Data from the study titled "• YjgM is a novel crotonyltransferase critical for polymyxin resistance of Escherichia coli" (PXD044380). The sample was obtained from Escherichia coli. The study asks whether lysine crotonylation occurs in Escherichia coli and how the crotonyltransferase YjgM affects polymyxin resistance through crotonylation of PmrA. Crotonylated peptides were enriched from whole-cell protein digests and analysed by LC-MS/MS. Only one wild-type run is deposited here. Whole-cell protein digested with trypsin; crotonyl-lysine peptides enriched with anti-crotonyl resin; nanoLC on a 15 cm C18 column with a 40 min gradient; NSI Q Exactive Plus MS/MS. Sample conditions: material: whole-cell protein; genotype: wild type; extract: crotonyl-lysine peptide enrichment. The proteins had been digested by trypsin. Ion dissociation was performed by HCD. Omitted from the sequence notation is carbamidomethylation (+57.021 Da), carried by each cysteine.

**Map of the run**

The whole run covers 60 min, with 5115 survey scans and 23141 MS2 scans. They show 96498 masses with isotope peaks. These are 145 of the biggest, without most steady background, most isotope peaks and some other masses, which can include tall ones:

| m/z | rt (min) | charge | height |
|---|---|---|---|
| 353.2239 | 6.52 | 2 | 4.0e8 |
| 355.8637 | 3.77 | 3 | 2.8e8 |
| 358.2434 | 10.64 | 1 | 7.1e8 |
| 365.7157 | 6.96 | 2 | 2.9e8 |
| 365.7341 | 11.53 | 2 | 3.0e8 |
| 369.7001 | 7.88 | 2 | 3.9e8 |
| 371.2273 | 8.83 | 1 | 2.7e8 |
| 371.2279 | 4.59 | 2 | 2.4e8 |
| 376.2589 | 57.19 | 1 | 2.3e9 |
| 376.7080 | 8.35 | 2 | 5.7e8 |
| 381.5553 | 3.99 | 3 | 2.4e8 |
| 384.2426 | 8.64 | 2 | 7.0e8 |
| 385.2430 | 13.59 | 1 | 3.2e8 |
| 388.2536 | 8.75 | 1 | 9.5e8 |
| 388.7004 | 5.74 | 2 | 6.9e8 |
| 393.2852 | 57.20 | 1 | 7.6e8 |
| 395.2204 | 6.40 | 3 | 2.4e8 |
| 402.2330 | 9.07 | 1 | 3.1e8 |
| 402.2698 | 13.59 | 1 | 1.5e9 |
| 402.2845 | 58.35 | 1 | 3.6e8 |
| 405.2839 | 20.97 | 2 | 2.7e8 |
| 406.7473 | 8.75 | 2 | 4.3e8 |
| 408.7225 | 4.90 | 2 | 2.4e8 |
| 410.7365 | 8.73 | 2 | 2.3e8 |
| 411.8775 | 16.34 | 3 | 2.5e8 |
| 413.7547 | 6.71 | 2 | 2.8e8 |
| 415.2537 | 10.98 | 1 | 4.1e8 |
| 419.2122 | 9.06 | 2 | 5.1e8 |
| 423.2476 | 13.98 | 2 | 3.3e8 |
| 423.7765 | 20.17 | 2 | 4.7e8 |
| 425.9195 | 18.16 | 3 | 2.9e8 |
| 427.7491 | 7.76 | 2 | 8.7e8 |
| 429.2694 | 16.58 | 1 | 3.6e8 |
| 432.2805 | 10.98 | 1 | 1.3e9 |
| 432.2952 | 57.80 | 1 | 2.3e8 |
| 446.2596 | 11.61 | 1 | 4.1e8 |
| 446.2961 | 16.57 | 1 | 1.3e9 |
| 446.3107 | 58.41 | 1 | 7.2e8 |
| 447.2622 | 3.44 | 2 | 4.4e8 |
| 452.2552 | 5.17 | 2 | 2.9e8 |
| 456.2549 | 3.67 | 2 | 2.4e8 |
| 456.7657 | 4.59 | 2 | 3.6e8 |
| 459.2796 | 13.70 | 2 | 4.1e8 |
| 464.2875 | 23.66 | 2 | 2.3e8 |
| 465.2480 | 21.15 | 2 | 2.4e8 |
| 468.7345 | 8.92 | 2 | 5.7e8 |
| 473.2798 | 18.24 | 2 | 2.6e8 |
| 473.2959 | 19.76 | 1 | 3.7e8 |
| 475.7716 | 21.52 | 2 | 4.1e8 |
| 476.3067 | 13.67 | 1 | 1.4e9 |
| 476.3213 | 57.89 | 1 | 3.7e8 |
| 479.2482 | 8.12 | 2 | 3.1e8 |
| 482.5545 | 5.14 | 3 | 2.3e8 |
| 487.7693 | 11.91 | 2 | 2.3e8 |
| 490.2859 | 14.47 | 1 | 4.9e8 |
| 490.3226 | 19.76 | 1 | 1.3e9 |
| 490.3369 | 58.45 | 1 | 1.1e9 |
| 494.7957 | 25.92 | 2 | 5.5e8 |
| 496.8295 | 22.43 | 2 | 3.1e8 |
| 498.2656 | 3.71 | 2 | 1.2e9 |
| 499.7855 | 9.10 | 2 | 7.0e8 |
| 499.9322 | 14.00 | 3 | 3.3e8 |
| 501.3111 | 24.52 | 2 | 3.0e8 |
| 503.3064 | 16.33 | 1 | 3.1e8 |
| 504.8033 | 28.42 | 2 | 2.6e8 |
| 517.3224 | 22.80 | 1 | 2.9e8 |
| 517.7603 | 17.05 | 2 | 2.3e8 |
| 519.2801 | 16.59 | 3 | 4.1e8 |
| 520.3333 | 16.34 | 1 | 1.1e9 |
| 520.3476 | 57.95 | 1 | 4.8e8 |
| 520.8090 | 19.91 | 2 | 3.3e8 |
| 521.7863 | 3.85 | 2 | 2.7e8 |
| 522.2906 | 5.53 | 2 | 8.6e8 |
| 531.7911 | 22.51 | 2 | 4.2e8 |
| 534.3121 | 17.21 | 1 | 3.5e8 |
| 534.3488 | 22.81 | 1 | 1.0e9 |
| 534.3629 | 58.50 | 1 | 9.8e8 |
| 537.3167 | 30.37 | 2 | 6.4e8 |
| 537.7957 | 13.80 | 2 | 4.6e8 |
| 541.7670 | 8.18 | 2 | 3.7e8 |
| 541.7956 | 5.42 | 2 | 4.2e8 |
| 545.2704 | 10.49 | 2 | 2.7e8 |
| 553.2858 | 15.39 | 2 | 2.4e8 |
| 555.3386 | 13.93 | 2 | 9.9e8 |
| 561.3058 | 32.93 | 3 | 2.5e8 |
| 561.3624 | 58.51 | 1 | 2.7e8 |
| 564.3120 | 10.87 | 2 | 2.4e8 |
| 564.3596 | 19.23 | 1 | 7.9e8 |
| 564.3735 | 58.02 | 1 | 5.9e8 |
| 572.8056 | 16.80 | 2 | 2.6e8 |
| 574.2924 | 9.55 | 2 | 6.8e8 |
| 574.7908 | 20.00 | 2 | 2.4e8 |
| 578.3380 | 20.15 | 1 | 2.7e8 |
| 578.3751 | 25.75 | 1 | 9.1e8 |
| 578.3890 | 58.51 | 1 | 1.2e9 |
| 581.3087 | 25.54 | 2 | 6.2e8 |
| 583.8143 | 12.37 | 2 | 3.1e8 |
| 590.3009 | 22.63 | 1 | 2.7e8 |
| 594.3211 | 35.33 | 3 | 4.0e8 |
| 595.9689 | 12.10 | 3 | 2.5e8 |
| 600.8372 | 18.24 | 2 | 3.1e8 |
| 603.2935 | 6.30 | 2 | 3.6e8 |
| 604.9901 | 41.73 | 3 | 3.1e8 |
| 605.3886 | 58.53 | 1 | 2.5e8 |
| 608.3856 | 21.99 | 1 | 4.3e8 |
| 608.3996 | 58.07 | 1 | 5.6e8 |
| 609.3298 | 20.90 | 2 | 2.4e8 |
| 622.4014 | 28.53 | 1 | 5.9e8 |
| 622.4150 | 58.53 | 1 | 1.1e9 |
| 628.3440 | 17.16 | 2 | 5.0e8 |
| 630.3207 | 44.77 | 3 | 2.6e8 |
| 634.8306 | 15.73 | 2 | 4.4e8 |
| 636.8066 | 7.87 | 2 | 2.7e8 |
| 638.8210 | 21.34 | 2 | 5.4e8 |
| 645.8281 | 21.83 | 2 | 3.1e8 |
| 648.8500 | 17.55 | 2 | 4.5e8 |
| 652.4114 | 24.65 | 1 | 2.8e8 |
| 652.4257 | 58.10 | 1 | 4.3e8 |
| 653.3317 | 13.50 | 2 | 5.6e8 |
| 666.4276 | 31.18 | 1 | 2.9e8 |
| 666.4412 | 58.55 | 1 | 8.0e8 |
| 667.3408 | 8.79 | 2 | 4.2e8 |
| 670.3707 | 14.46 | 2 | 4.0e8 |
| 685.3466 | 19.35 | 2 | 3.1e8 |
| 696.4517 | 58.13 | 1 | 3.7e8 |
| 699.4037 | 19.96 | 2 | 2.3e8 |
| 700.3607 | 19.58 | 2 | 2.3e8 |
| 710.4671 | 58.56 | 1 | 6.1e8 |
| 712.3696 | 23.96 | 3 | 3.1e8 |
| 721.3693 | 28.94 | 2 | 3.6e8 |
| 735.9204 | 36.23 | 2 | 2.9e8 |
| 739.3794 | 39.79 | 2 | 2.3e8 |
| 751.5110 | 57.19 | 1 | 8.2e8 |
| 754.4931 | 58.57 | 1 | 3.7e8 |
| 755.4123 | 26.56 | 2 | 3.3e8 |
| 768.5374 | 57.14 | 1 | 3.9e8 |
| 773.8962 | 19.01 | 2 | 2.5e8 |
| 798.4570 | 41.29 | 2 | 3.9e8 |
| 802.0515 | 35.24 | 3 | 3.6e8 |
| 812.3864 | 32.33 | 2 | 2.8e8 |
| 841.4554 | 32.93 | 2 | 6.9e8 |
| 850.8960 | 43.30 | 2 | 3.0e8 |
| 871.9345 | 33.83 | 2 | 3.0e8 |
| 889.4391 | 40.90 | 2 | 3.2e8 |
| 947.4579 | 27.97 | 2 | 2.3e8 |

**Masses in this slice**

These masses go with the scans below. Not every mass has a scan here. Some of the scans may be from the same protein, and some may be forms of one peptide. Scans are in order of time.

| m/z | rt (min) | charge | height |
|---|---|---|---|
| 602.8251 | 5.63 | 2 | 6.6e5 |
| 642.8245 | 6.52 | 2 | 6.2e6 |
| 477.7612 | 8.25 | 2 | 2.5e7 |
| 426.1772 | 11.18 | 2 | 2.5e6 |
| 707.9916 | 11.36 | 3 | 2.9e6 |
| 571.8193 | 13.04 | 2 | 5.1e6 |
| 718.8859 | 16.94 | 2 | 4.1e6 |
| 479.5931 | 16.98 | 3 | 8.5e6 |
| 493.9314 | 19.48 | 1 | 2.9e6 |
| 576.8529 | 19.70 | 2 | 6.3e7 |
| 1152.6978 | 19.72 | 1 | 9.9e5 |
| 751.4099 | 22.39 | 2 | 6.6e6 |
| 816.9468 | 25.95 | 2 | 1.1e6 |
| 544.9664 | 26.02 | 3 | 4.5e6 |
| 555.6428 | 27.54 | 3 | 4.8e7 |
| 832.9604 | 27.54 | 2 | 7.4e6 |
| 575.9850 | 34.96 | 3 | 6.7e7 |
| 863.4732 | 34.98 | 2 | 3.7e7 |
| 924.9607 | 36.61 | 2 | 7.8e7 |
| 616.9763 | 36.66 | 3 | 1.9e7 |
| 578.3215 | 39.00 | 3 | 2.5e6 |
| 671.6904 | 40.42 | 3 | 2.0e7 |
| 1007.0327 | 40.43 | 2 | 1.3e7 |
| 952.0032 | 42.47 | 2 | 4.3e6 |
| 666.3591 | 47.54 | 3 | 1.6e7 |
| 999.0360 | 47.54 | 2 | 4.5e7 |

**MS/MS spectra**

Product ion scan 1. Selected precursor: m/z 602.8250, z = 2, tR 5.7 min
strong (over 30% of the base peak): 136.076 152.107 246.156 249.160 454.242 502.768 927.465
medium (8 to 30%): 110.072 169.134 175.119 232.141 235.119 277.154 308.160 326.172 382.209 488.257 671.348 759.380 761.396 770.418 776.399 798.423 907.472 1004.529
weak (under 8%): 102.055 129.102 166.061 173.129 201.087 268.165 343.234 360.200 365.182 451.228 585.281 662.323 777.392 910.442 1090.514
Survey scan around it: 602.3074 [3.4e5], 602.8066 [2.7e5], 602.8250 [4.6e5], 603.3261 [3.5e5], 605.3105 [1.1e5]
Hits:
- ISPHVNK[Crotonyl]DAR, probable
From: Small ribosomal subunit protein uS10 (rpsJ, P0A7R7)
What each peak is: {"immonium H": 110.072, "a2": 173.129, "y1": 175.119, "y2": 246.156, "y7++": 454.242, "y8++": 502.768, "y5": 671.348, "PHVNK[Crotonyl]D internal": 759.380, "y6": 770.418, "y7": 907.472, "y8": 1004.529}

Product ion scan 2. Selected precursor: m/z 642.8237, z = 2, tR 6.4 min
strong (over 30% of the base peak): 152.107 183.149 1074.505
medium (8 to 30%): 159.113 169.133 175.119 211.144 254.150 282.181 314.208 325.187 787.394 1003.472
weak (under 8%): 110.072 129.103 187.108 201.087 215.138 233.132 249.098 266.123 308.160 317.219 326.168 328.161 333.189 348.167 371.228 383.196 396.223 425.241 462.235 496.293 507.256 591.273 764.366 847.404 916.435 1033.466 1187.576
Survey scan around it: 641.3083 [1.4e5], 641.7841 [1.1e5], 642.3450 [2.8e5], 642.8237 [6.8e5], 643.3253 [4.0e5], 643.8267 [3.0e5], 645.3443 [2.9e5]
Hits:
- PIASEK[Crotonyl]EEGTR, probable
From: Small ribosomal subunit protein bS16 (rpsP, P0A7T5)
What each peak is: {"y1": 175.119, "a2": 183.149, "b2": 211.144, "b3": 282.181, "y3": 333.189, "y4": 462.235, "y5": 591.273, "y6": 787.394, "y7": 916.435, "y8": 1003.472, "y9": 1074.505}

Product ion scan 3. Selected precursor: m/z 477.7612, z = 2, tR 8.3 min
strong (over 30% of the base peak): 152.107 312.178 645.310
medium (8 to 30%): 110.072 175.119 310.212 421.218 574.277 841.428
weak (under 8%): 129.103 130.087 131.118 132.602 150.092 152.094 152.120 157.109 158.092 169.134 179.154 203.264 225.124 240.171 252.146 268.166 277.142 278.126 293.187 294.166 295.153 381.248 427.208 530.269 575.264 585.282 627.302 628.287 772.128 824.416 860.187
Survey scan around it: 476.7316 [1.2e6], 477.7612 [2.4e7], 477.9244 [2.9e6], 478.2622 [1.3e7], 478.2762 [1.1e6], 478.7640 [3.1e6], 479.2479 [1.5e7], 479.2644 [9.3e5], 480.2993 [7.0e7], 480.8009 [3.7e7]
Hits:
- LK[Crotonyl]AFDHR, confident
From: Small ribosomal subunit protein uS10 (rpsJ, P0A7R7)
What each peak is: {"immonium H": 110.072, "y1-H2O": 157.109, "y1-NH3": 158.092, "y1": 175.119, "K[Crotonyl]A-CO internal": 240.171, "K[Crotonyl]A internal": 268.166, "b2-NH3": 293.187, "y2-H2O": 294.166, "y2-NH3": 295.153, "b2": 310.212, "y2": 312.178, "b3": 381.248, "y6++": 421.218, "y3": 427.208, "y4": 574.277, "y5-H2O": 627.302, "y5-NH3": 628.287, "y5": 645.310, "y6-NH3": 824.416, "y6": 841.428}

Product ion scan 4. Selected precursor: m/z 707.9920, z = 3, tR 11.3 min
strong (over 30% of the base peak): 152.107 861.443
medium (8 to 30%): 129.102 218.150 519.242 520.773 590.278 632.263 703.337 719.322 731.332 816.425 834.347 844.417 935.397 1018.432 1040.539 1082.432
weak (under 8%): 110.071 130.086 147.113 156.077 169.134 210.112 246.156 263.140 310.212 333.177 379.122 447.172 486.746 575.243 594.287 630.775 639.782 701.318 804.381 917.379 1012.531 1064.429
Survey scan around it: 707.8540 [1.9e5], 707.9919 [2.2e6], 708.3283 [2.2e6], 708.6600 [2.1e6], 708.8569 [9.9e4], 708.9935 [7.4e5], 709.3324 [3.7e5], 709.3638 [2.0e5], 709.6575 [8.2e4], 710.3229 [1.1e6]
Hits: no reliable match

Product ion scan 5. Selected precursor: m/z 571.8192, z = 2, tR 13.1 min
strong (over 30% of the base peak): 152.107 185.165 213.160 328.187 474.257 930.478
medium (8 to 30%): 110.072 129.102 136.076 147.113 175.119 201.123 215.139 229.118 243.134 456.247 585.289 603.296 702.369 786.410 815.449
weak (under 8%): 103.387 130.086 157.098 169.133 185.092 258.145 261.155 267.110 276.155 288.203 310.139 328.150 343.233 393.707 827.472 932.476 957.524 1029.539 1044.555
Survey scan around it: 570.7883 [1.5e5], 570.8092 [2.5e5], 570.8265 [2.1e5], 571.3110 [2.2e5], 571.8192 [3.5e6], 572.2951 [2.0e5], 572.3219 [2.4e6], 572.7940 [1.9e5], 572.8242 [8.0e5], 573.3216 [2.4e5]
Hits:
- LVDIVEPTEK, confident
From: Small ribosomal subunit protein uS10 (rpsJ, P0A7R7)
What each peak is: {"y1-H2O": 129.102, "y1-NH3": 130.086, "y1": 147.113, "a2": 185.165, "DI-CO internal": 201.123, "b2": 213.160, "DI internal": 229.118, "y2-H2O": 258.145, "y2": 276.155, "EPT-H2O internal": 310.139, "EPT internal": 328.150, "b3": 328.187, "y4-H2O": 456.247, "y4": 474.257, "y5-H2O": 585.289, "y5": 603.296, "y6": 702.369, "y7": 815.449, "y8": 930.478, "y9": 1029.539}

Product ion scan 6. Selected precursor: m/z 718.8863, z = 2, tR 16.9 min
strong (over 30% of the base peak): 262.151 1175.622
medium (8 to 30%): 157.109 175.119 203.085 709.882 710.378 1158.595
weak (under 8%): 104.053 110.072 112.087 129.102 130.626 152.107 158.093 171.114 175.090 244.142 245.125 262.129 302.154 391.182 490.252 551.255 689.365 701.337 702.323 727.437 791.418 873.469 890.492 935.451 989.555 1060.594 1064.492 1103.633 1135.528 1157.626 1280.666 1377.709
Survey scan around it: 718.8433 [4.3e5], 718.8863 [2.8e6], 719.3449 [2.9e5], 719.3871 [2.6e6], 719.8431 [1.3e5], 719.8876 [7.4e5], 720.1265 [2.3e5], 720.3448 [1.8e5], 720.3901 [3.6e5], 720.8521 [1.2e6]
Hits:
- RPFYQVVVADSR, confident
From: Small ribosomal subunit protein bS16 (rpsP, P0A7T5)
What each peak is: {"immonium R-NH3": 112.087, "y1-H2O": 157.109, "y1-NH3": 158.093, "VA internal": 171.114, "y1": 175.119, "y2-H2O": 244.142, "y2-NH3": 245.125, "y2": 262.151, "precursor-H2O++": 709.882, "precursor-NH3++": 710.378, "b6": 791.418, "y8": 873.469, "b7": 890.492, "b8": 989.555, "b9": 1060.594, "b10-NH3": 1158.595, "b10": 1175.622, "y11": 1280.666}

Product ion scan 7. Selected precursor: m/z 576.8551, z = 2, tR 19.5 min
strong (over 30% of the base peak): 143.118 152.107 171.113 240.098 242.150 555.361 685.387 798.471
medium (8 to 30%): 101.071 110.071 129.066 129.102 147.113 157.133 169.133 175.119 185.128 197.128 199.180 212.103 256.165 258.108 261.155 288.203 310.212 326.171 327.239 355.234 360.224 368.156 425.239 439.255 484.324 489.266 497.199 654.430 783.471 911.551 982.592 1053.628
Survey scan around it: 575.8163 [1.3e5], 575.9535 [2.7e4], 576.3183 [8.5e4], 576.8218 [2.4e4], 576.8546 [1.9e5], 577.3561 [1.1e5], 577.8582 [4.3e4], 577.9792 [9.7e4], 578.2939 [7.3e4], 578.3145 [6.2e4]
Hits:
- VAALIK[Crotonyl]EVNK, confident
From: Small ribosomal subunit protein bS16 (rpsP, P0A7T5)
What each peak is: {"y1-H2O": 129.102, "a2": 143.118, "y1": 147.113, "AL-CO internal": 157.133, "b2": 171.113, "AL internal": 185.128, "b3": 242.150, "AAL internal": 256.165, "y2": 261.155, "IK[Crotonyl] internal": 310.212, "K[Crotonyl]E internal": 326.171, "a4": 327.239, "b4": 355.234, "y3": 360.224, "K[Crotonyl]EV internal": 425.239, "IK[Crotonyl]E internal": 439.255, "y4": 489.266, "y5": 685.387, "y6": 798.471, "y7": 911.551, "y8": 982.592, "y9": 1053.628}

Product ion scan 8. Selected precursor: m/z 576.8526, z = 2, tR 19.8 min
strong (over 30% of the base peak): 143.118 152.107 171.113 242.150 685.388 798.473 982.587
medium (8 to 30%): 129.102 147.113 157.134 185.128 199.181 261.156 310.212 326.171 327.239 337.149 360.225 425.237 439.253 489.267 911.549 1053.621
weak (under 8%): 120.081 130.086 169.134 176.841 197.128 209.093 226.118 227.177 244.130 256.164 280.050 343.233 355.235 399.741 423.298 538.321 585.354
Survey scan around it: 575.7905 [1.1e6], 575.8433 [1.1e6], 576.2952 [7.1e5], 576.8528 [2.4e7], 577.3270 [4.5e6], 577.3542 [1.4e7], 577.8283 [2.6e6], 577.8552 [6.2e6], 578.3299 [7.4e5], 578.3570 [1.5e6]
Same precursor as scan 7 and at about the same time. Recurring here: that scan's y2, y3, y4, y5, y6, y7, y8 and y9.
Hits:
- VAALIK[Crotonyl]EVNK, confident
From: Small ribosomal subunit protein bS16 (rpsP, P0A7T5)
What each peak is: {"y1-H2O": 129.102, "y1-NH3": 130.086, "a2": 143.118, "y1": 147.113, "AL-CO internal": 157.134, "b2": 171.113, "AL internal": 185.128, "LI-CO internal": 199.181, "LI internal": 227.177, "b3": 242.150, "y2-NH3": 244.130, "AAL internal": 256.164, "y2": 261.156, "IK[Crotonyl] internal": 310.212, "K[Crotonyl]E internal": 326.171, "a4": 327.239, "b4": 355.235, "y3": 360.225, "y6++": 399.741, "LIK[Crotonyl] internal": 423.298, "K[Crotonyl]EV internal": 425.237, "IK[Crotonyl]E internal": 439.253, "y4": 489.267, "IK[Crotonyl]EV internal": 538.321, "y5": 685.388, "y6": 798.473, "y7": 911.549, "y8": 982.587, "y9": 1053.621}

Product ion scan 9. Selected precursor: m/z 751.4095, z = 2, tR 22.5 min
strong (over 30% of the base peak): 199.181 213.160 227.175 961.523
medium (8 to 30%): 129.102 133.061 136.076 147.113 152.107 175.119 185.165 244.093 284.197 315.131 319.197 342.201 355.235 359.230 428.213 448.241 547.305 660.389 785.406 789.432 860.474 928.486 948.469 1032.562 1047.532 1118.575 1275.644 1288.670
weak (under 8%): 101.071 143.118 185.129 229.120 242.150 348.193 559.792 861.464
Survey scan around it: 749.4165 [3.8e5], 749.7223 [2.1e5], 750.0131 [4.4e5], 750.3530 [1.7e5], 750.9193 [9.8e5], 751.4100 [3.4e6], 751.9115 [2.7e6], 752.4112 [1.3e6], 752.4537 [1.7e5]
Hits:
- LIDQATAEIVETAK, confident
From: Small ribosomal subunit protein uS10 (rpsJ, P0A7R7)
What each peak is: {"immonium Q": 101.071, "y1-H2O": 129.102, "y1": 147.113, "IV-CO internal": 185.165, "a2": 199.181, "IV internal": 213.160, "b2": 227.175, "ID internal": 229.120, "DQ internal": 244.093, "DQA internal": 315.131, "y3": 319.197, "b3": 342.201, "IDQA internal": 428.213, "y4": 448.241, "y5": 547.305, "y6": 660.389, "y7": 789.432, "y8": 860.474, "y9": 961.523, "y10": 1032.562, "y12": 1275.644}

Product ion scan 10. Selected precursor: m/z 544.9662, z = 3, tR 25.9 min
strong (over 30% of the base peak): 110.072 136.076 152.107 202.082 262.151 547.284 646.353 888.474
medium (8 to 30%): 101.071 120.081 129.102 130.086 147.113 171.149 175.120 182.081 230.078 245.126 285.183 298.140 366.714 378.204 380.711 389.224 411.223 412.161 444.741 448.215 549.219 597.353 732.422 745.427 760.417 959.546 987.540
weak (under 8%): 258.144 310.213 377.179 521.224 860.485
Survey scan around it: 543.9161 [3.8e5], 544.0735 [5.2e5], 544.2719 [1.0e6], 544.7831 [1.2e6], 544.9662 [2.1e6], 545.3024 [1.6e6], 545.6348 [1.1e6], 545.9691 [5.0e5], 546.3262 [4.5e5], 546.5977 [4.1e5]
Against scan 6, the neutral mass is about 196.12 Da heavier. The peaks in common include scan 6's y1 and y2. Moved by the same mass: that scan's b6 to 987.540 (b7 here).
Hits:
- K[Crotonyl]RPFYQVVVADSR, confident
From: Small ribosomal subunit protein bS16 (rpsP, P0A7T5)
What each peak is: {"immonium Q": 101.071, "immonium F": 120.081, "immonium Y": 136.076, "y1": 175.120, "y2-NH3": 245.126, "y2": 262.151, "y3": 377.179, "b5++": 380.711, "b6++": 444.741, "y4": 448.215, "y5": 547.284, "b4": 597.353, "y6": 646.353, "a5": 732.422, "y7": 745.427, "b5": 760.417, "a6": 860.485, "b6": 888.474, "a7": 959.546, "b7": 987.540}

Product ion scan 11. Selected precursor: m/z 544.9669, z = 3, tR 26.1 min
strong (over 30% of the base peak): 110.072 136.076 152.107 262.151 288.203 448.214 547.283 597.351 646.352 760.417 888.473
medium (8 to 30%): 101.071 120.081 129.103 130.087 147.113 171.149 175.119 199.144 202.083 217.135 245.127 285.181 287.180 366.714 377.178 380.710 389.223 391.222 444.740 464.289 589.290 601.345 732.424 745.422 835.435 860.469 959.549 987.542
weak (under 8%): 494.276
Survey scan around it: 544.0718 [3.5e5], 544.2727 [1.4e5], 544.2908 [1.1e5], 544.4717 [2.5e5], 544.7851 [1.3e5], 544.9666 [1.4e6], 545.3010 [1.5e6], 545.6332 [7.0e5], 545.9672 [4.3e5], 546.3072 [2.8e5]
Same precursor as scan 10 and at about the same time. Shared peaks include that scan's b7, y1, y2, y3, y4, y5, y6 and y7.
Hits:
- K[Crotonyl]RPFYQVVVADSR, confident
From: Small ribosomal subunit protein bS16 (rpsP, P0A7T5)
What each peak is: {"immonium Q": 101.071, "immonium F": 120.081, "immonium Y": 136.076, "VV-CO internal": 171.149, "y1": 175.119, "VV internal": 199.144, "y2-NH3": 245.127, "y2": 262.151, "y3": 377.178, "b5++": 380.710, "b6++": 444.740, "y4": 448.214, "b7++": 494.276, "y5": 547.283, "b4": 597.351, "y6": 646.352, "a5": 732.424, "y7": 745.422, "b5": 760.417, "b6": 888.473, "a7": 959.549, "b7": 987.542}

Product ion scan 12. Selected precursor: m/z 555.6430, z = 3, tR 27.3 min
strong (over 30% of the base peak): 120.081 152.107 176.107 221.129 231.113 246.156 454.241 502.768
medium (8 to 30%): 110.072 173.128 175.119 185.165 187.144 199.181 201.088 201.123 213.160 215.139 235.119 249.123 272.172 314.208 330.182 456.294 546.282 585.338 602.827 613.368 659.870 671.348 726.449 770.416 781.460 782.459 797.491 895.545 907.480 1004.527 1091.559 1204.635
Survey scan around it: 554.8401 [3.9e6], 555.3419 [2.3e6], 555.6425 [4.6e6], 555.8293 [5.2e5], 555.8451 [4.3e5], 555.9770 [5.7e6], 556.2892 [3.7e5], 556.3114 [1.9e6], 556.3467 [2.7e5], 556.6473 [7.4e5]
Against scan 1, the neutral mass is about 460.27 Da heavier. The peaks in common include scan 1's y1, y2, y5, y6, y7, y7++, y8 and y8++.
Hits:
- FTVLISPHVNK[Crotonyl]DAR, confident
From: Small ribosomal subunit protein uS10 (rpsJ, P0A7R7)
What each peak is: {"immonium H": 110.072, "immonium F": 120.081, "TV-CO internal": 173.128, "y1": 175.119, "VL-CO internal": 185.165, "TV internal": 201.123, "VL internal": 213.160, "a2": 221.129, "b2-H2O": 231.113, "PH internal": 235.119, "y2": 246.156, "b2": 249.123, "TVL internal": 314.208, "b3-H2O": 330.182, "y7++": 454.241, "y8++": 502.768, "y9++": 546.282, "y10++": 602.827, "y5": 671.348, "y6": 770.416, "y7": 907.480, "y8": 1004.527, "y9": 1091.559, "y10": 1204.635}

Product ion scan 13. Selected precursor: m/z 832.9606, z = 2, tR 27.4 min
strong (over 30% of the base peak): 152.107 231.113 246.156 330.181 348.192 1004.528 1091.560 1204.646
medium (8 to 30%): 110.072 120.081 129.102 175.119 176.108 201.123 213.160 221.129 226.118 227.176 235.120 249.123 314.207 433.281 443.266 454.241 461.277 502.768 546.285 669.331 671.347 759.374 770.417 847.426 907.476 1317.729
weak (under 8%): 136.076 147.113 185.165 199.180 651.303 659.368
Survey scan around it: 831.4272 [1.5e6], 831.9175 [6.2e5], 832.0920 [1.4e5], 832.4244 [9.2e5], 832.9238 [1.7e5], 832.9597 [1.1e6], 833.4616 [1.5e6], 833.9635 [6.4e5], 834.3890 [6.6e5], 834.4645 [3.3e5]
Same neutral mass as scan 12, in a different charge state and at about the same time. The peaks in common include that scan's y6, y7, y7++, y8, y8++, y9, y9++ and y10.
Hits:
- FTVLISPHVNK[Crotonyl]DAR, confident
From: Small ribosomal subunit protein uS10 (rpsJ, P0A7R7)
What each peak is: {"immonium H": 110.072, "immonium F": 120.081, "y1": 175.119, "VL-CO internal": 185.165, "LI-CO internal": 199.180, "TV internal": 201.123, "VL internal": 213.160, "a2": 221.129, "LI internal": 227.176, "b2-H2O": 231.113, "PH internal": 235.120, "y2": 246.156, "b2": 249.123, "TVL internal": 314.207, "b3-H2O": 330.181, "b3": 348.192, "a4": 433.281, "b4-H2O": 443.266, "y7++": 454.241, "b4": 461.277, "y8++": 502.768, "y9++": 546.285, "y11++": 659.368, "y5": 671.347, "PHVNK[Crotonyl]D internal": 759.374, "y6": 770.417, "y7": 907.476, "y8": 1004.528, "y9": 1091.560, "y10": 1204.646, "y11": 1317.729}

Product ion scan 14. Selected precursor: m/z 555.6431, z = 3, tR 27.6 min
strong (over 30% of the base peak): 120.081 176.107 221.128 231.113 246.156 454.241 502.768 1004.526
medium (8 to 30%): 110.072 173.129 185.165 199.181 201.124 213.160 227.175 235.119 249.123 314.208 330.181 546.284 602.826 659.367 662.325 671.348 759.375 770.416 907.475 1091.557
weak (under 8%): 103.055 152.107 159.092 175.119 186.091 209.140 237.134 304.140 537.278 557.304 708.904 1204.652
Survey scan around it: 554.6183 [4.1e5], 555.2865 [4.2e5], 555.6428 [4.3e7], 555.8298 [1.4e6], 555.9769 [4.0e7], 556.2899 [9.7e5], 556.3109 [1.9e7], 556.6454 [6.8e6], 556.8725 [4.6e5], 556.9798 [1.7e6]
Same precursor as scan 12 and at about the same time. Shared peaks include that scan's y7, y7++, y8, y8++, y9, y9++, y10 and y10++.
Hits:
- FTVLISPHVNK[Crotonyl]DAR, confident
From: Small ribosomal subunit protein uS10 (rpsJ, P0A7R7)
What each peak is: {"immonium H": 110.072, "immonium F": 120.081, "TV-CO internal": 173.129, "y1": 175.119, "VL-CO internal": 185.165, "LI-CO internal": 199.181, "TV internal": 201.124, "HV-CO internal": 209.140, "VL internal": 213.160, "a2": 221.128, "LI internal": 227.175, "b2-H2O": 231.113, "PH internal": 235.119, "HV internal": 237.134, "y2": 246.156, "b2": 249.123, "TVL internal": 314.208, "b3-H2O": 330.181, "y7++": 454.241, "y8++": 502.768, "y9-H2O++": 537.278, "y9++": 546.284, "y4": 557.304, "y10++": 602.826, "y11++": 659.367, "y5": 671.348, "y12++": 708.904, "PHVNK[Crotonyl]D internal": 759.375, "y6": 770.416, "y7": 907.475, "y8": 1004.526, "y9": 1091.557, "y10": 1204.652}

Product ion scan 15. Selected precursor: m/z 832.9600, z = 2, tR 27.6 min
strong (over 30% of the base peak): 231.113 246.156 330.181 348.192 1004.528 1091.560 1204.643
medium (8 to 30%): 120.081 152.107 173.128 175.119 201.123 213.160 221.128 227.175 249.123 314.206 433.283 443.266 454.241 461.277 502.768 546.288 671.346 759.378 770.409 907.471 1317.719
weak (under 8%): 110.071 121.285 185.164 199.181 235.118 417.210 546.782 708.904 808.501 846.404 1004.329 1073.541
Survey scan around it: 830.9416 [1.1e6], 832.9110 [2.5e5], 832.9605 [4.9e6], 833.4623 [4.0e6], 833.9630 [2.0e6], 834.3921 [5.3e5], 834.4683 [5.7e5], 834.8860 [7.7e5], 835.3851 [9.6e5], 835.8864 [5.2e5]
Same precursor as scan 13 and at about the same time. Shared peaks include that scan's y7, y7++, y8, y8++, y9, y9++, y10 and y11.
Hits:
- FTVLISPHVNK[Crotonyl]DAR, confident
From: Small ribosomal subunit protein uS10 (rpsJ, P0A7R7)
What each peak is: {"immonium H": 110.071, "immonium F": 120.081, "TV-CO internal": 173.128, "y1": 175.119, "VL-CO internal": 185.164, "LI-CO internal": 199.181, "TV internal": 201.123, "VL internal": 213.160, "a2": 221.128, "LI internal": 227.175, "b2-H2O": 231.113, "PH internal": 235.118, "y2": 246.156, "b2": 249.123, "TVL internal": 314.206, "b3-H2O": 330.181, "b3": 348.192, "a4": 433.283, "b4-H2O": 443.266, "y7++": 454.241, "b4": 461.277, "y8++": 502.768, "y9++": 546.288, "y5": 671.346, "y12++": 708.904, "PHVNK[Crotonyl]D internal": 759.378, "y6": 770.409, "y7": 907.471, "y8": 1004.528, "y9-H2O": 1073.541, "y9": 1091.560, "y10": 1204.643, "y11": 1317.719}

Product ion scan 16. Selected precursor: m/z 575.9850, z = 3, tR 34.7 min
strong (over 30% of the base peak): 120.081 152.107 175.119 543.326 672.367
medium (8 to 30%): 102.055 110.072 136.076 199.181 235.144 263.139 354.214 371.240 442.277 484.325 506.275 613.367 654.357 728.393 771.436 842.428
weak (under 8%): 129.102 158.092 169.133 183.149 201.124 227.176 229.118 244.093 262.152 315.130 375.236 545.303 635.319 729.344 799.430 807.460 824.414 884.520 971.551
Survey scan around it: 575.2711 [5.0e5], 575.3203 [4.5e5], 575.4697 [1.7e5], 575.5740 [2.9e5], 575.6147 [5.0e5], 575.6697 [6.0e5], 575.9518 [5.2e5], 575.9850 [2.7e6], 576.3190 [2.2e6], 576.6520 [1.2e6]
Relative to scan 9, the neutral mass is about 224.13 Da heavier. Shared peaks include scan 9's b2. Moved by the same mass: that scan's y1 to 371.240 (y2 here), y3 to 543.326 (y4 here), y4 to 672.367 (y5 here), y5 to 771.436 (y6 here), y6 to 884.520 (y7 here).
Hits:
- LIDQATAEIVETAK[Crotonyl]R, confident
From: Small ribosomal subunit protein uS10 (rpsJ, P0A7R7)
What each peak is: {"immonium E": 102.055, "y1-NH3": 158.092, "y1": 175.119, "a2": 199.181, "ID-CO internal": 201.124, "b2": 227.176, "ID internal": 229.118, "DQ internal": 244.093, "DQA internal": 315.130, "y2-NH3": 354.214, "y2": 371.240, "y3": 442.277, "y4": 543.326, "y5-H2O": 654.357, "y5": 672.367, "y6": 771.436, "b8-H2O": 824.414, "b8": 842.428, "y7": 884.520}

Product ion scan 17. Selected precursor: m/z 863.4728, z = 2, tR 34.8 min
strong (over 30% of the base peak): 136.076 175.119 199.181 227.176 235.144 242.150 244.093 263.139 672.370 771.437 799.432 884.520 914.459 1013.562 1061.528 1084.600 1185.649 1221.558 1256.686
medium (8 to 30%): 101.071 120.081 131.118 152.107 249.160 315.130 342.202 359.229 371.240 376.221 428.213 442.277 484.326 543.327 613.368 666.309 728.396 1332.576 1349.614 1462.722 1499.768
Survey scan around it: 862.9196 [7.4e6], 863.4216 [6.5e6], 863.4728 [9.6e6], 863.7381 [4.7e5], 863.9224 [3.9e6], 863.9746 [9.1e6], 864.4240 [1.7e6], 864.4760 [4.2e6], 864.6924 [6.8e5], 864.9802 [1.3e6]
Same neutral mass as scan 16, at another charge and at about the same time. Shared peaks include scan 16's b2, y1, y2, y3, y4, y5, y6 and y7.
Hits:
- LIDQATAEIVETAK[Crotonyl]R, confident
From: Small ribosomal subunit protein uS10 (rpsJ, P0A7R7)
What each peak is: {"immonium Q": 101.071, "y1": 175.119, "a2": 199.181, "b2": 227.176, "DQ internal": 244.093, "DQA internal": 315.130, "b3": 342.202, "y2": 371.240, "IDQA internal": 428.213, "y3": 442.277, "y4": 543.327, "y5": 672.370, "y6": 771.437, "y7": 884.520, "y8": 1013.562, "y9": 1084.600, "y10": 1185.649, "y11": 1256.686, "y13": 1499.768}

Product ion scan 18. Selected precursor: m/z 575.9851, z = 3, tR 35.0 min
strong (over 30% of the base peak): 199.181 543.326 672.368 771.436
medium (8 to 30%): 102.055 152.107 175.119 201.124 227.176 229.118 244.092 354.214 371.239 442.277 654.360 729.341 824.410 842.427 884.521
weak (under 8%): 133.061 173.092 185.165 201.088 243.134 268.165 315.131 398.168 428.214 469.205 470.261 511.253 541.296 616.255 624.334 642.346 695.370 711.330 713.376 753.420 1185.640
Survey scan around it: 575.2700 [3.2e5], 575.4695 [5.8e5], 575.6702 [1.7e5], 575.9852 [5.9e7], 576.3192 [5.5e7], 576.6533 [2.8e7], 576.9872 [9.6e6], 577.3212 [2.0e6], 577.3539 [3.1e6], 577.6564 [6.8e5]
Same precursor as scan 16 and at about the same time. Recurring here: scan 16's b8, y1, y2, y3, y4, y5, y6 and y7.
Hits:
- LIDQATAEIVETAK[Crotonyl]R, confident
From: Small ribosomal subunit protein uS10 (rpsJ, P0A7R7)
What each peak is: {"immonium E": 102.055, "AT internal": 173.092, "y1": 175.119, "a2": 199.181, "AE internal": 201.088, "ID-CO internal": 201.124, "b2": 227.176, "ID internal": 229.118, "EI internal": 243.134, "DQ internal": 244.092, "AK[Crotonyl] internal": 268.165, "DQA internal": 315.131, "y2-NH3": 354.214, "y2": 371.239, "IDQA internal": 428.214, "y3": 442.277, "b4": 470.261, "b5": 541.296, "y4": 543.326, "b6-H2O": 624.334, "b6": 642.346, "y5-H2O": 654.360, "y5": 672.368, "b7-H2O": 695.370, "b7": 713.376, "y6-H2O": 753.420, "y6": 771.436, "b8-H2O": 824.410, "b8": 842.427, "y7": 884.521, "y10": 1185.640}

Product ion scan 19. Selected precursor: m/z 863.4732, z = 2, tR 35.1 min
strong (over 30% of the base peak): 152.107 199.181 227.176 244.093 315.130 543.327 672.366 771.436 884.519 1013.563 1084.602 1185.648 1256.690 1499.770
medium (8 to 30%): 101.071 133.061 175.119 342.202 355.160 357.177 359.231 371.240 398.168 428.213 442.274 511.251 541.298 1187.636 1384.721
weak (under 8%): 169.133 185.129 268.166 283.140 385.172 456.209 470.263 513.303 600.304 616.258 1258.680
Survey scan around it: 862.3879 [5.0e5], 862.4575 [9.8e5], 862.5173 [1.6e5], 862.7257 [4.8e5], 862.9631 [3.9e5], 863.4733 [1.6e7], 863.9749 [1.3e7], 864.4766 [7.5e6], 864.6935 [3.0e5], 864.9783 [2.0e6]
The same precursor as scan 17 and at about the same time. Shared peaks include scan 17's y5, y6, y7, y8, y9, y10, y11 and y13.
Hits:
- LIDQATAEIVETAK[Crotonyl]R, confident
From: Small ribosomal subunit protein uS10 (rpsJ, P0A7R7)
What each peak is: {"immonium Q": 101.071, "y1": 175.119, "a2": 199.181, "b2": 227.176, "DQ internal": 244.093, "AK[Crotonyl] internal": 268.166, "DQA internal": 315.130, "b3": 342.202, "IDQ internal": 357.177, "y2": 371.240, "IDQA internal": 428.213, "y3": 442.274, "b4": 470.263, "a5": 513.303, "b5": 541.298, "y4": 543.327, "y5": 672.366, "y6": 771.436, "y7": 884.519, "y8": 1013.563, "y9": 1084.602, "y10": 1185.648, "y11": 1256.690, "y13": 1499.770}

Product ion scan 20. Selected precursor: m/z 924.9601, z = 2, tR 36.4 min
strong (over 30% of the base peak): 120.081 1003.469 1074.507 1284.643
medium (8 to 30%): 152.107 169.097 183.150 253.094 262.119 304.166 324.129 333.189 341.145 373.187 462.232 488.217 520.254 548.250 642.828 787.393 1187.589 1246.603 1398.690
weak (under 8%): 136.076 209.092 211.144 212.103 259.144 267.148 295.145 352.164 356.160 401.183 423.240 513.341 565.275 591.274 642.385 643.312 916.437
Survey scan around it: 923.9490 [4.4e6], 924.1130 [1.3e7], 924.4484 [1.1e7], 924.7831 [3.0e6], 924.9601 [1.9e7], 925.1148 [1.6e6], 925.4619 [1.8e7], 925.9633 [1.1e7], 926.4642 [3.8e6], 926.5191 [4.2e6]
Compared with scan 2, the neutral mass is about 564.27 Da heavier. Recurring here: that scan's y3, y4, y5, y6, y7, y8 and y9.
Hits:
- VGFFNPIASEK[Crotonyl]EEGTR, confident
From: Small ribosomal subunit protein bS16 (rpsP, P0A7T5)
What each peak is: {"immonium F": 120.081, "PI-CO internal": 183.150, "PI internal": 211.144, "NP internal": 212.103, "FN internal": 262.119, "FF-CO internal": 267.148, "FF internal": 295.145, "b3": 304.166, "y3": 333.189, "GFF internal": 352.164, "y4": 462.232, "b5-NH3": 548.250, "b5": 565.275, "y5": 591.274, "y11++": 642.828, "y6": 787.393, "y7": 916.437, "y8": 1003.469, "y9": 1074.507, "y10": 1187.589, "y11": 1284.643, "y12": 1398.690}

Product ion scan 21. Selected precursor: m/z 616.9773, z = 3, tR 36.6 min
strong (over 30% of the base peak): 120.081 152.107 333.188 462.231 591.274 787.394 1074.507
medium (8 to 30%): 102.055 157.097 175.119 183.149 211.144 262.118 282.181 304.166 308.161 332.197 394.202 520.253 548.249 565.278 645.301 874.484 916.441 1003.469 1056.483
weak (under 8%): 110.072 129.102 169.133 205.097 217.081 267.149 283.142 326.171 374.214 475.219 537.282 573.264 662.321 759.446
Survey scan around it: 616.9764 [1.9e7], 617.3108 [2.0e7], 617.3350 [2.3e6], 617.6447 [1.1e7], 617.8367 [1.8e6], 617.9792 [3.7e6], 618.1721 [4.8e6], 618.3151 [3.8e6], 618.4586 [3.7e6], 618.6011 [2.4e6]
The same neutral mass as scan 20, in a different charge state and at about the same time. Shared peaks include scan 20's b5, y3, y4, y5, y6, y7, y8 and y9.
Hits:
- VGFFNPIASEK[Crotonyl]EEGTR, confident
From: Small ribosomal subunit protein bS16 (rpsP, P0A7T5)
What each peak is: {"immonium E": 102.055, "immonium F": 120.081, "a2": 129.102, "b2": 157.097, "y1": 175.119, "PI-CO internal": 183.149, "GF internal": 205.097, "PI internal": 211.144, "SE internal": 217.081, "FN internal": 262.118, "PIA internal": 282.181, "b3": 304.166, "EK[Crotonyl]-H2O internal": 308.161, "EK[Crotonyl] internal": 326.171, "y3": 333.188, "y6++": 394.202, "y4": 462.231, "a5": 537.282, "b5-NH3": 548.249, "b5": 565.278, "y5-H2O": 573.264, "y5": 591.274, "b6-NH3": 645.301, "y6": 787.394, "y7": 916.441, "y8": 1003.469, "y9": 1074.507}

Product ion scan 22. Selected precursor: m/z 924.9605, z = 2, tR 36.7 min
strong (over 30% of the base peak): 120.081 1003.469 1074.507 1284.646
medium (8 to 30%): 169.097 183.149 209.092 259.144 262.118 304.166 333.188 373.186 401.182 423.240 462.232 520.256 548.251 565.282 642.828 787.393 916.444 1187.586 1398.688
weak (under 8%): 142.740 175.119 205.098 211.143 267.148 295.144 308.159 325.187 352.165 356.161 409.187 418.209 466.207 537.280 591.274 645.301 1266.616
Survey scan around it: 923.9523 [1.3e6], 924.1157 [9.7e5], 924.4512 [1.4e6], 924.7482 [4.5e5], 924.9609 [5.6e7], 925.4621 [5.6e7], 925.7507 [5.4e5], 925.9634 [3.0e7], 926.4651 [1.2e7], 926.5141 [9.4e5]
Same precursor as scan 20 and at about the same time. Shared peaks include that scan's y6, y7, y8, y9, y10, y11, y11++ and y12.
Hits:
- VGFFNPIASEK[Crotonyl]EEGTR, confident
From: Small ribosomal subunit protein bS16 (rpsP, P0A7T5)
What each peak is: {"immonium F": 120.081, "y1": 175.119, "PI-CO internal": 183.149, "GF internal": 205.098, "PI internal": 211.143, "y2-NH3": 259.144, "FN internal": 262.118, "FF-CO internal": 267.148, "FF internal": 295.144, "b3": 304.166, "NPI internal": 325.187, "y3": 333.188, "GFF internal": 352.165, "FFN internal": 409.187, "y4": 462.232, "GFFN internal": 466.207, "a5": 537.280, "b5-NH3": 548.251, "b5": 565.282, "y5": 591.274, "y11++": 642.828, "b6-NH3": 645.301, "y6": 787.393, "y7": 916.444, "y8": 1003.469, "y9": 1074.507, "y10": 1187.586, "y11": 1284.646, "y12": 1398.688}

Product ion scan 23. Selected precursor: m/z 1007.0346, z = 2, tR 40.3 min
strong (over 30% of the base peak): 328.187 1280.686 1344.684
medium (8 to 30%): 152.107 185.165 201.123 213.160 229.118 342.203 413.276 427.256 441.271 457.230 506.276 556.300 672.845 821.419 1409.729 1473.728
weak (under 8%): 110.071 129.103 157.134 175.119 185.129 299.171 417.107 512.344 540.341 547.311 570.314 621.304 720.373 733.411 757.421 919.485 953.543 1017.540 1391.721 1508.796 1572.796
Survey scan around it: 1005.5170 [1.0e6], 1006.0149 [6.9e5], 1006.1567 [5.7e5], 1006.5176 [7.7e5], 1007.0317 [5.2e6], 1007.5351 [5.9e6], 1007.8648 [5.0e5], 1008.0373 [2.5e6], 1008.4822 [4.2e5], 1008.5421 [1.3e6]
Compared with scan 5, this peptide measures about 870.43 Da heavier. Recurring here: that scan's b2 and b3. Moved by the same mass: that scan's y1 to 1017.540 (y8 here), y4 to 1344.684 (y11 here), y5 to 1473.728 (y12 here), y6 to 1572.796 (y13 here).
Hits:
- LVDIVEPTEK[Crotonyl]TVDALM[Oxidation]R, confident
From: Small ribosomal subunit protein uS10 (rpsJ, P0A7R7)
What each peak is: {"AL-CO internal": 157.134, "y1": 175.119, "AL internal": 185.129, "a2": 185.165, "TV internal": 201.123, "b2": 213.160, "DI internal": 229.118, "b3": 328.187, "IVE internal": 342.203, "a4": 413.276, "VDIV internal": 427.256, "b4": 441.271, "DIVE internal": 457.230, "y4": 506.276, "a5": 512.344, "b5": 540.341, "y5": 621.304, "y11++": 672.845, "y6": 720.373, "y7-CH4SO": 757.421, "y7": 821.419, "y8-CH4SO": 953.543, "y8": 1017.540, "y11-CH4SO": 1280.686, "y11": 1344.684, "y12-CH4SO": 1409.729, "y12": 1473.728, "y13-CH4SO": 1508.796, "y13": 1572.796}

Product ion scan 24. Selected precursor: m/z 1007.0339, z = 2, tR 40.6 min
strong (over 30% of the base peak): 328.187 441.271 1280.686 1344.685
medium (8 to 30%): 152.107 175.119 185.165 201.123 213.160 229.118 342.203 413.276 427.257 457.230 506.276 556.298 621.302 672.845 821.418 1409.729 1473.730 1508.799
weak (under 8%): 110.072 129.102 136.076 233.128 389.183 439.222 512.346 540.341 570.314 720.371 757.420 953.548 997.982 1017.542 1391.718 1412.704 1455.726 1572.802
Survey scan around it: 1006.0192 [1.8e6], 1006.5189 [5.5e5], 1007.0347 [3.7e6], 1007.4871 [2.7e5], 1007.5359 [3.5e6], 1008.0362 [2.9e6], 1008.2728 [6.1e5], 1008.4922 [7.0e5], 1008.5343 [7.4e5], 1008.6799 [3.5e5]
The same precursor as scan 23 and at about the same time. The peaks in common include that scan's y5, y6, y7, y8, y11, y11++, y12 and y13.
Hits:
- LVDIVEPTEK[Crotonyl]TVDALM[Oxidation]R, confident
From: Small ribosomal subunit protein uS10 (rpsJ, P0A7R7)
What each peak is: {"y1": 175.119, "a2": 185.165, "TV internal": 201.123, "b2": 213.160, "DI internal": 229.118, "b3": 328.187, "IVE internal": 342.203, "a4": 413.276, "VDIV internal": 427.257, "b4": 441.271, "DIVE internal": 457.230, "y4": 506.276, "a5": 512.346, "b5": 540.341, "y5": 621.302, "y11++": 672.845, "y6": 720.371, "y7-CH4SO": 757.420, "y7": 821.418, "y8-CH4SO": 953.548, "y8": 1017.542, "y11-CH4SO": 1280.686, "y11": 1344.685, "y12-CH4SO": 1409.729, "y12-H2O": 1455.726, "y12": 1473.730, "y13-CH4SO": 1508.799, "y13": 1572.802}

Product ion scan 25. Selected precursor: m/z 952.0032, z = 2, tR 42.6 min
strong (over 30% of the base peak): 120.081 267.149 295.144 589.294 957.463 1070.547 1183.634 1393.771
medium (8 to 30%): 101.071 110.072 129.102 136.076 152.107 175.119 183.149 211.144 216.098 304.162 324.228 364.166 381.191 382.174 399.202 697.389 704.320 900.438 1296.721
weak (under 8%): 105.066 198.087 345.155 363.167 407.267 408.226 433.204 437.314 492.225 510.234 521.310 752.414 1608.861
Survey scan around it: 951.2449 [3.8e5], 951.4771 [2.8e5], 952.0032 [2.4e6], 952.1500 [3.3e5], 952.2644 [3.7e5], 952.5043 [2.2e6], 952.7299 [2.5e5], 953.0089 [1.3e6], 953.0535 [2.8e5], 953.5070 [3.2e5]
Hits: not identified

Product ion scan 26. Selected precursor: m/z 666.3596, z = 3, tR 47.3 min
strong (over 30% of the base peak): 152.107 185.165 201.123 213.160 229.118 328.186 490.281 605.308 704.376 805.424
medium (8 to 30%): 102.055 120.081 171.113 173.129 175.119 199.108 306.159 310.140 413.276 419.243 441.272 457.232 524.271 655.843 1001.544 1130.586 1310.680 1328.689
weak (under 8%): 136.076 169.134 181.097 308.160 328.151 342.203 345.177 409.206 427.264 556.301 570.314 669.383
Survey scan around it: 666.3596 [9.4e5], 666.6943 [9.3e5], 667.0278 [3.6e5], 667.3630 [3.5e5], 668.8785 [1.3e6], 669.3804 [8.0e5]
Compared with scan 24, the neutral mass is about 16.00 Da lighter. Recurring here: that scan's b2, b3, b4 and y1. Shifted by that mass: that scan's y4 to 490.281, y5 to 605.308, y6 to 704.376, y7 to 805.424, y8 to 1001.544.
Hits:
- LVDIVEPTEK[Crotonyl]TVDALMR, confident
From: Small ribosomal subunit protein uS10 (rpsJ, P0A7R7)
What each peak is: {"immonium E": 102.055, "PT-CO internal": 171.113, "TV-CO internal": 173.129, "y1": 175.119, "PT-H2O internal": 181.097, "a2": 185.165, "PT internal": 199.108, "TV internal": 201.123, "b2": 213.160, "DI internal": 229.118, "y2": 306.159, "EPT-H2O internal": 310.140, "EPT internal": 328.151, "b3": 328.186, "IVE internal": 342.203, "a4": 413.276, "y3": 419.243, "b4": 441.272, "DIVE internal": 457.232, "y4": 490.281, "PTEK[Crotonyl] internal": 524.271, "y5": 605.308, "y11-H2O++": 655.843, "b6": 669.383, "y6": 704.376, "y7": 805.424, "y8": 1001.544, "y9": 1130.586, "y11-H2O": 1310.680, "y11": 1328.689}

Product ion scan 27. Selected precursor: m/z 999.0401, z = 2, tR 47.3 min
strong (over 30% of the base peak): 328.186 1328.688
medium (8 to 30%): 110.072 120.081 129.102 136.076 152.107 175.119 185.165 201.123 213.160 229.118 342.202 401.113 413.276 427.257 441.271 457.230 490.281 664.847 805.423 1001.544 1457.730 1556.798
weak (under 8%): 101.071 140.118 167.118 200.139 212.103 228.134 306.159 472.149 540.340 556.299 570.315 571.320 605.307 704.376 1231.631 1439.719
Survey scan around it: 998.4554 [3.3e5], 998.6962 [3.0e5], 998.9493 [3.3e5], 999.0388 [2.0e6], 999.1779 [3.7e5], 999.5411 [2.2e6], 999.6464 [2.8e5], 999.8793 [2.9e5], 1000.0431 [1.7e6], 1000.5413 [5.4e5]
Same neutral mass as scan 26, in a different charge state and at about the same time. The peaks in common include scan 26's y1, y2, y4, y5, y6, y7, y8 and y11.
Hits:
- LVDIVEPTEK[Crotonyl]TVDALMR, confident
From: Small ribosomal subunit protein uS10 (rpsJ, P0A7R7)
What each peak is: {"y1": 175.119, "a2": 185.165, "TV internal": 201.123, "b2": 213.160, "DI internal": 229.118, "y2": 306.159, "b3": 328.186, "IVE internal": 342.202, "a4": 413.276, "VDIV internal": 427.257, "b4": 441.271, "DIVE internal": 457.230, "y4": 490.281, "b5": 540.340, "y5": 605.307, "y11++": 664.847, "y6": 704.376, "y7": 805.423, "y8": 1001.544, "y10": 1231.631, "y11": 1328.688, "y12-H2O": 1439.719, "y12": 1457.730, "y13": 1556.798}

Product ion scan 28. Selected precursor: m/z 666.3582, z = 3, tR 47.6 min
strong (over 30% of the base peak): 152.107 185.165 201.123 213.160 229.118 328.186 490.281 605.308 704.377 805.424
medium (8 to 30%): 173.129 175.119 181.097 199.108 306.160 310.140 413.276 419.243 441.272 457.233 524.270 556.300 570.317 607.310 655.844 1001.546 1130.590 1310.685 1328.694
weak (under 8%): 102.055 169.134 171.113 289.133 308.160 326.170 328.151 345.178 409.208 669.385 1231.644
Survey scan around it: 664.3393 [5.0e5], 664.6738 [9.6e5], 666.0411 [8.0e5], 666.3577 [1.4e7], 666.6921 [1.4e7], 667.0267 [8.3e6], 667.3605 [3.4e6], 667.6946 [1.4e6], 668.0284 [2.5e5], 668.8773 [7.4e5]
The same precursor as scan 26 and at about the same time. The peaks in common include that scan's y3, y4, y5, y6, y7, y8, y9 and y11.
Hits:
- LVDIVEPTEK[Crotonyl]TVDALMR, confident
From: Small ribosomal subunit protein uS10 (rpsJ, P0A7R7)
What each peak is: {"immonium E": 102.055, "PT-CO internal": 171.113, "TV-CO internal": 173.129, "y1": 175.119, "PT-H2O internal": 181.097, "a2": 185.165, "PT internal": 199.108, "TV internal": 201.123, "b2": 213.160, "DI internal": 229.118, "y2-NH3": 289.133, "y2": 306.160, "EK[Crotonyl]-H2O internal": 308.160, "EPT-H2O internal": 310.140, "EK[Crotonyl] internal": 326.170, "EPT internal": 328.151, "b3": 328.186, "a4": 413.276, "y3": 419.243, "b4": 441.272, "DIVE internal": 457.233, "y4": 490.281, "PTEK[Crotonyl] internal": 524.270, "y5": 605.308, "y11-H2O++": 655.844, "b6": 669.385, "y6": 704.377, "y7": 805.424, "y8": 1001.546, "y9": 1130.590, "y10": 1231.644, "y11-H2O": 1310.685, "y11": 1328.694}

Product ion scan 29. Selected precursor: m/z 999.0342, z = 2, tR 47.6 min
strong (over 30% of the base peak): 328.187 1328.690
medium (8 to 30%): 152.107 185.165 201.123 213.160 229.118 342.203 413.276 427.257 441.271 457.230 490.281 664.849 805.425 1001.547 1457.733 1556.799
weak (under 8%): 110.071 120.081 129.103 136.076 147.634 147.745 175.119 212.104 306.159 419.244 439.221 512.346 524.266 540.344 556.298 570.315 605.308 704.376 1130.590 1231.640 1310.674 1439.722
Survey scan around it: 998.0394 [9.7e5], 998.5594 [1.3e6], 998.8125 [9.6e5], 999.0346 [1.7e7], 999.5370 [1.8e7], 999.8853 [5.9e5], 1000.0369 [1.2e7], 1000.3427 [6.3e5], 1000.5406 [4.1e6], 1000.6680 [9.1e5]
Same neutral mass as scan 28, at another charge and at about the same time. Shared peaks include scan 28's y4, y5, y6, y7, y8, y9, y10 and y11.
Hits:
- LVDIVEPTEK[Crotonyl]TVDALMR, confident
From: Small ribosomal subunit protein uS10 (rpsJ, P0A7R7)
What each peak is: {"y1": 175.119, "a2": 185.165, "TV internal": 201.123, "b2": 213.160, "DI internal": 229.118, "y2": 306.159, "b3": 328.187, "IVE internal": 342.203, "a4": 413.276, "y3": 419.244, "VDIV internal": 427.257, "b4": 441.271, "DIVE internal": 457.230, "y4": 490.281, "a5": 512.346, "b5": 540.344, "y5": 605.308, "y11++": 664.849, "y6": 704.376, "y7": 805.425, "y8": 1001.547, "y9": 1130.590, "y10": 1231.640, "y11-H2O": 1310.674, "y11": 1328.690, "y12-H2O": 1439.722, "y12": 1457.733, "y13": 1556.799}

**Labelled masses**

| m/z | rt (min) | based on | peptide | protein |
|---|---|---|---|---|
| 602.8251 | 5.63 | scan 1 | ISPHVNK[Crotonyl]DAR | rpsJ |
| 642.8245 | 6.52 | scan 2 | PIASEK[Crotonyl]EEGTR | rpsP |
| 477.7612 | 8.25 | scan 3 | LK[Crotonyl]AFDHR | rpsJ |
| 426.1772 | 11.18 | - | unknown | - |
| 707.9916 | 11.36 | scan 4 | unknown | - |
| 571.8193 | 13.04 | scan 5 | LVDIVEPTEK | rpsJ |
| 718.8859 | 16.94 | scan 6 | RPFYQVVVADSR | rpsP |
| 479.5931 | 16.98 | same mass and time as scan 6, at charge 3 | RPFYQVVVADSR | rpsP |
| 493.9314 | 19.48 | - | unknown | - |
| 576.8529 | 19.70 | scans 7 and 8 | VAALIK[Crotonyl]EVNK | rpsP |
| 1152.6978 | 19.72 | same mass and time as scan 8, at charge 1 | VAALIK[Crotonyl]EVNK | rpsP |
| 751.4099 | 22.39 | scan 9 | LIDQATAEIVETAK | rpsJ |
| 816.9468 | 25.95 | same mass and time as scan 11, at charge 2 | K[Crotonyl]RPFYQVVVADSR | rpsP |
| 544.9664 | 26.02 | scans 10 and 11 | K[Crotonyl]RPFYQVVVADSR | rpsP |
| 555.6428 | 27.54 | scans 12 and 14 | FTVLISPHVNK[Crotonyl]DAR | rpsJ |
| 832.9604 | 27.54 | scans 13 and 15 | FTVLISPHVNK[Crotonyl]DAR | rpsJ |
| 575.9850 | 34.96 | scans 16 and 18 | LIDQATAEIVETAK[Crotonyl]R | rpsJ |
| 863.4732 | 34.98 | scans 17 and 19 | LIDQATAEIVETAK[Crotonyl]R | rpsJ |
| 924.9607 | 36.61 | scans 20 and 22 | VGFFNPIASEK[Crotonyl]EEGTR | rpsP |
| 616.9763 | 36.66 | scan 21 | VGFFNPIASEK[Crotonyl]EEGTR | rpsP |
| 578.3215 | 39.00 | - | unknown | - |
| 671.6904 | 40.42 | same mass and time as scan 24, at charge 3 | LVDIVEPTEK[Crotonyl]TVDALM[Oxidation]R | rpsJ |
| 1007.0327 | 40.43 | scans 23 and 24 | LVDIVEPTEK[Crotonyl]TVDALM[Oxidation]R | rpsJ |
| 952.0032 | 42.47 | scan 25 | unknown | - |
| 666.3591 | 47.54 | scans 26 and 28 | LVDIVEPTEK[Crotonyl]TVDALMR | rpsJ |
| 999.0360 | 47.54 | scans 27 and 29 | LVDIVEPTEK[Crotonyl]TVDALMR | rpsJ |

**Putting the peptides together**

- Scans 1, 3, 5, 9, 12, 13, 14, 15, 16, 17, 18, 19, 23, 24, 26, 27, 28 and 29: 7 peptides of Small ribosomal subunit protein uS10 (rpsJ, P0A7R7). These scans cover residues 10-31, 49-62 and 73-89 of its 103 residues.
- Scans 2, 6, 7, 8, 10, 11, 20, 21 and 22: 5 peptides of Small ribosomal subunit protein bS16 (rpsP, P0A7T5). These scans cover residues 13-25, 36-51 and 71-80 of its 82 residues.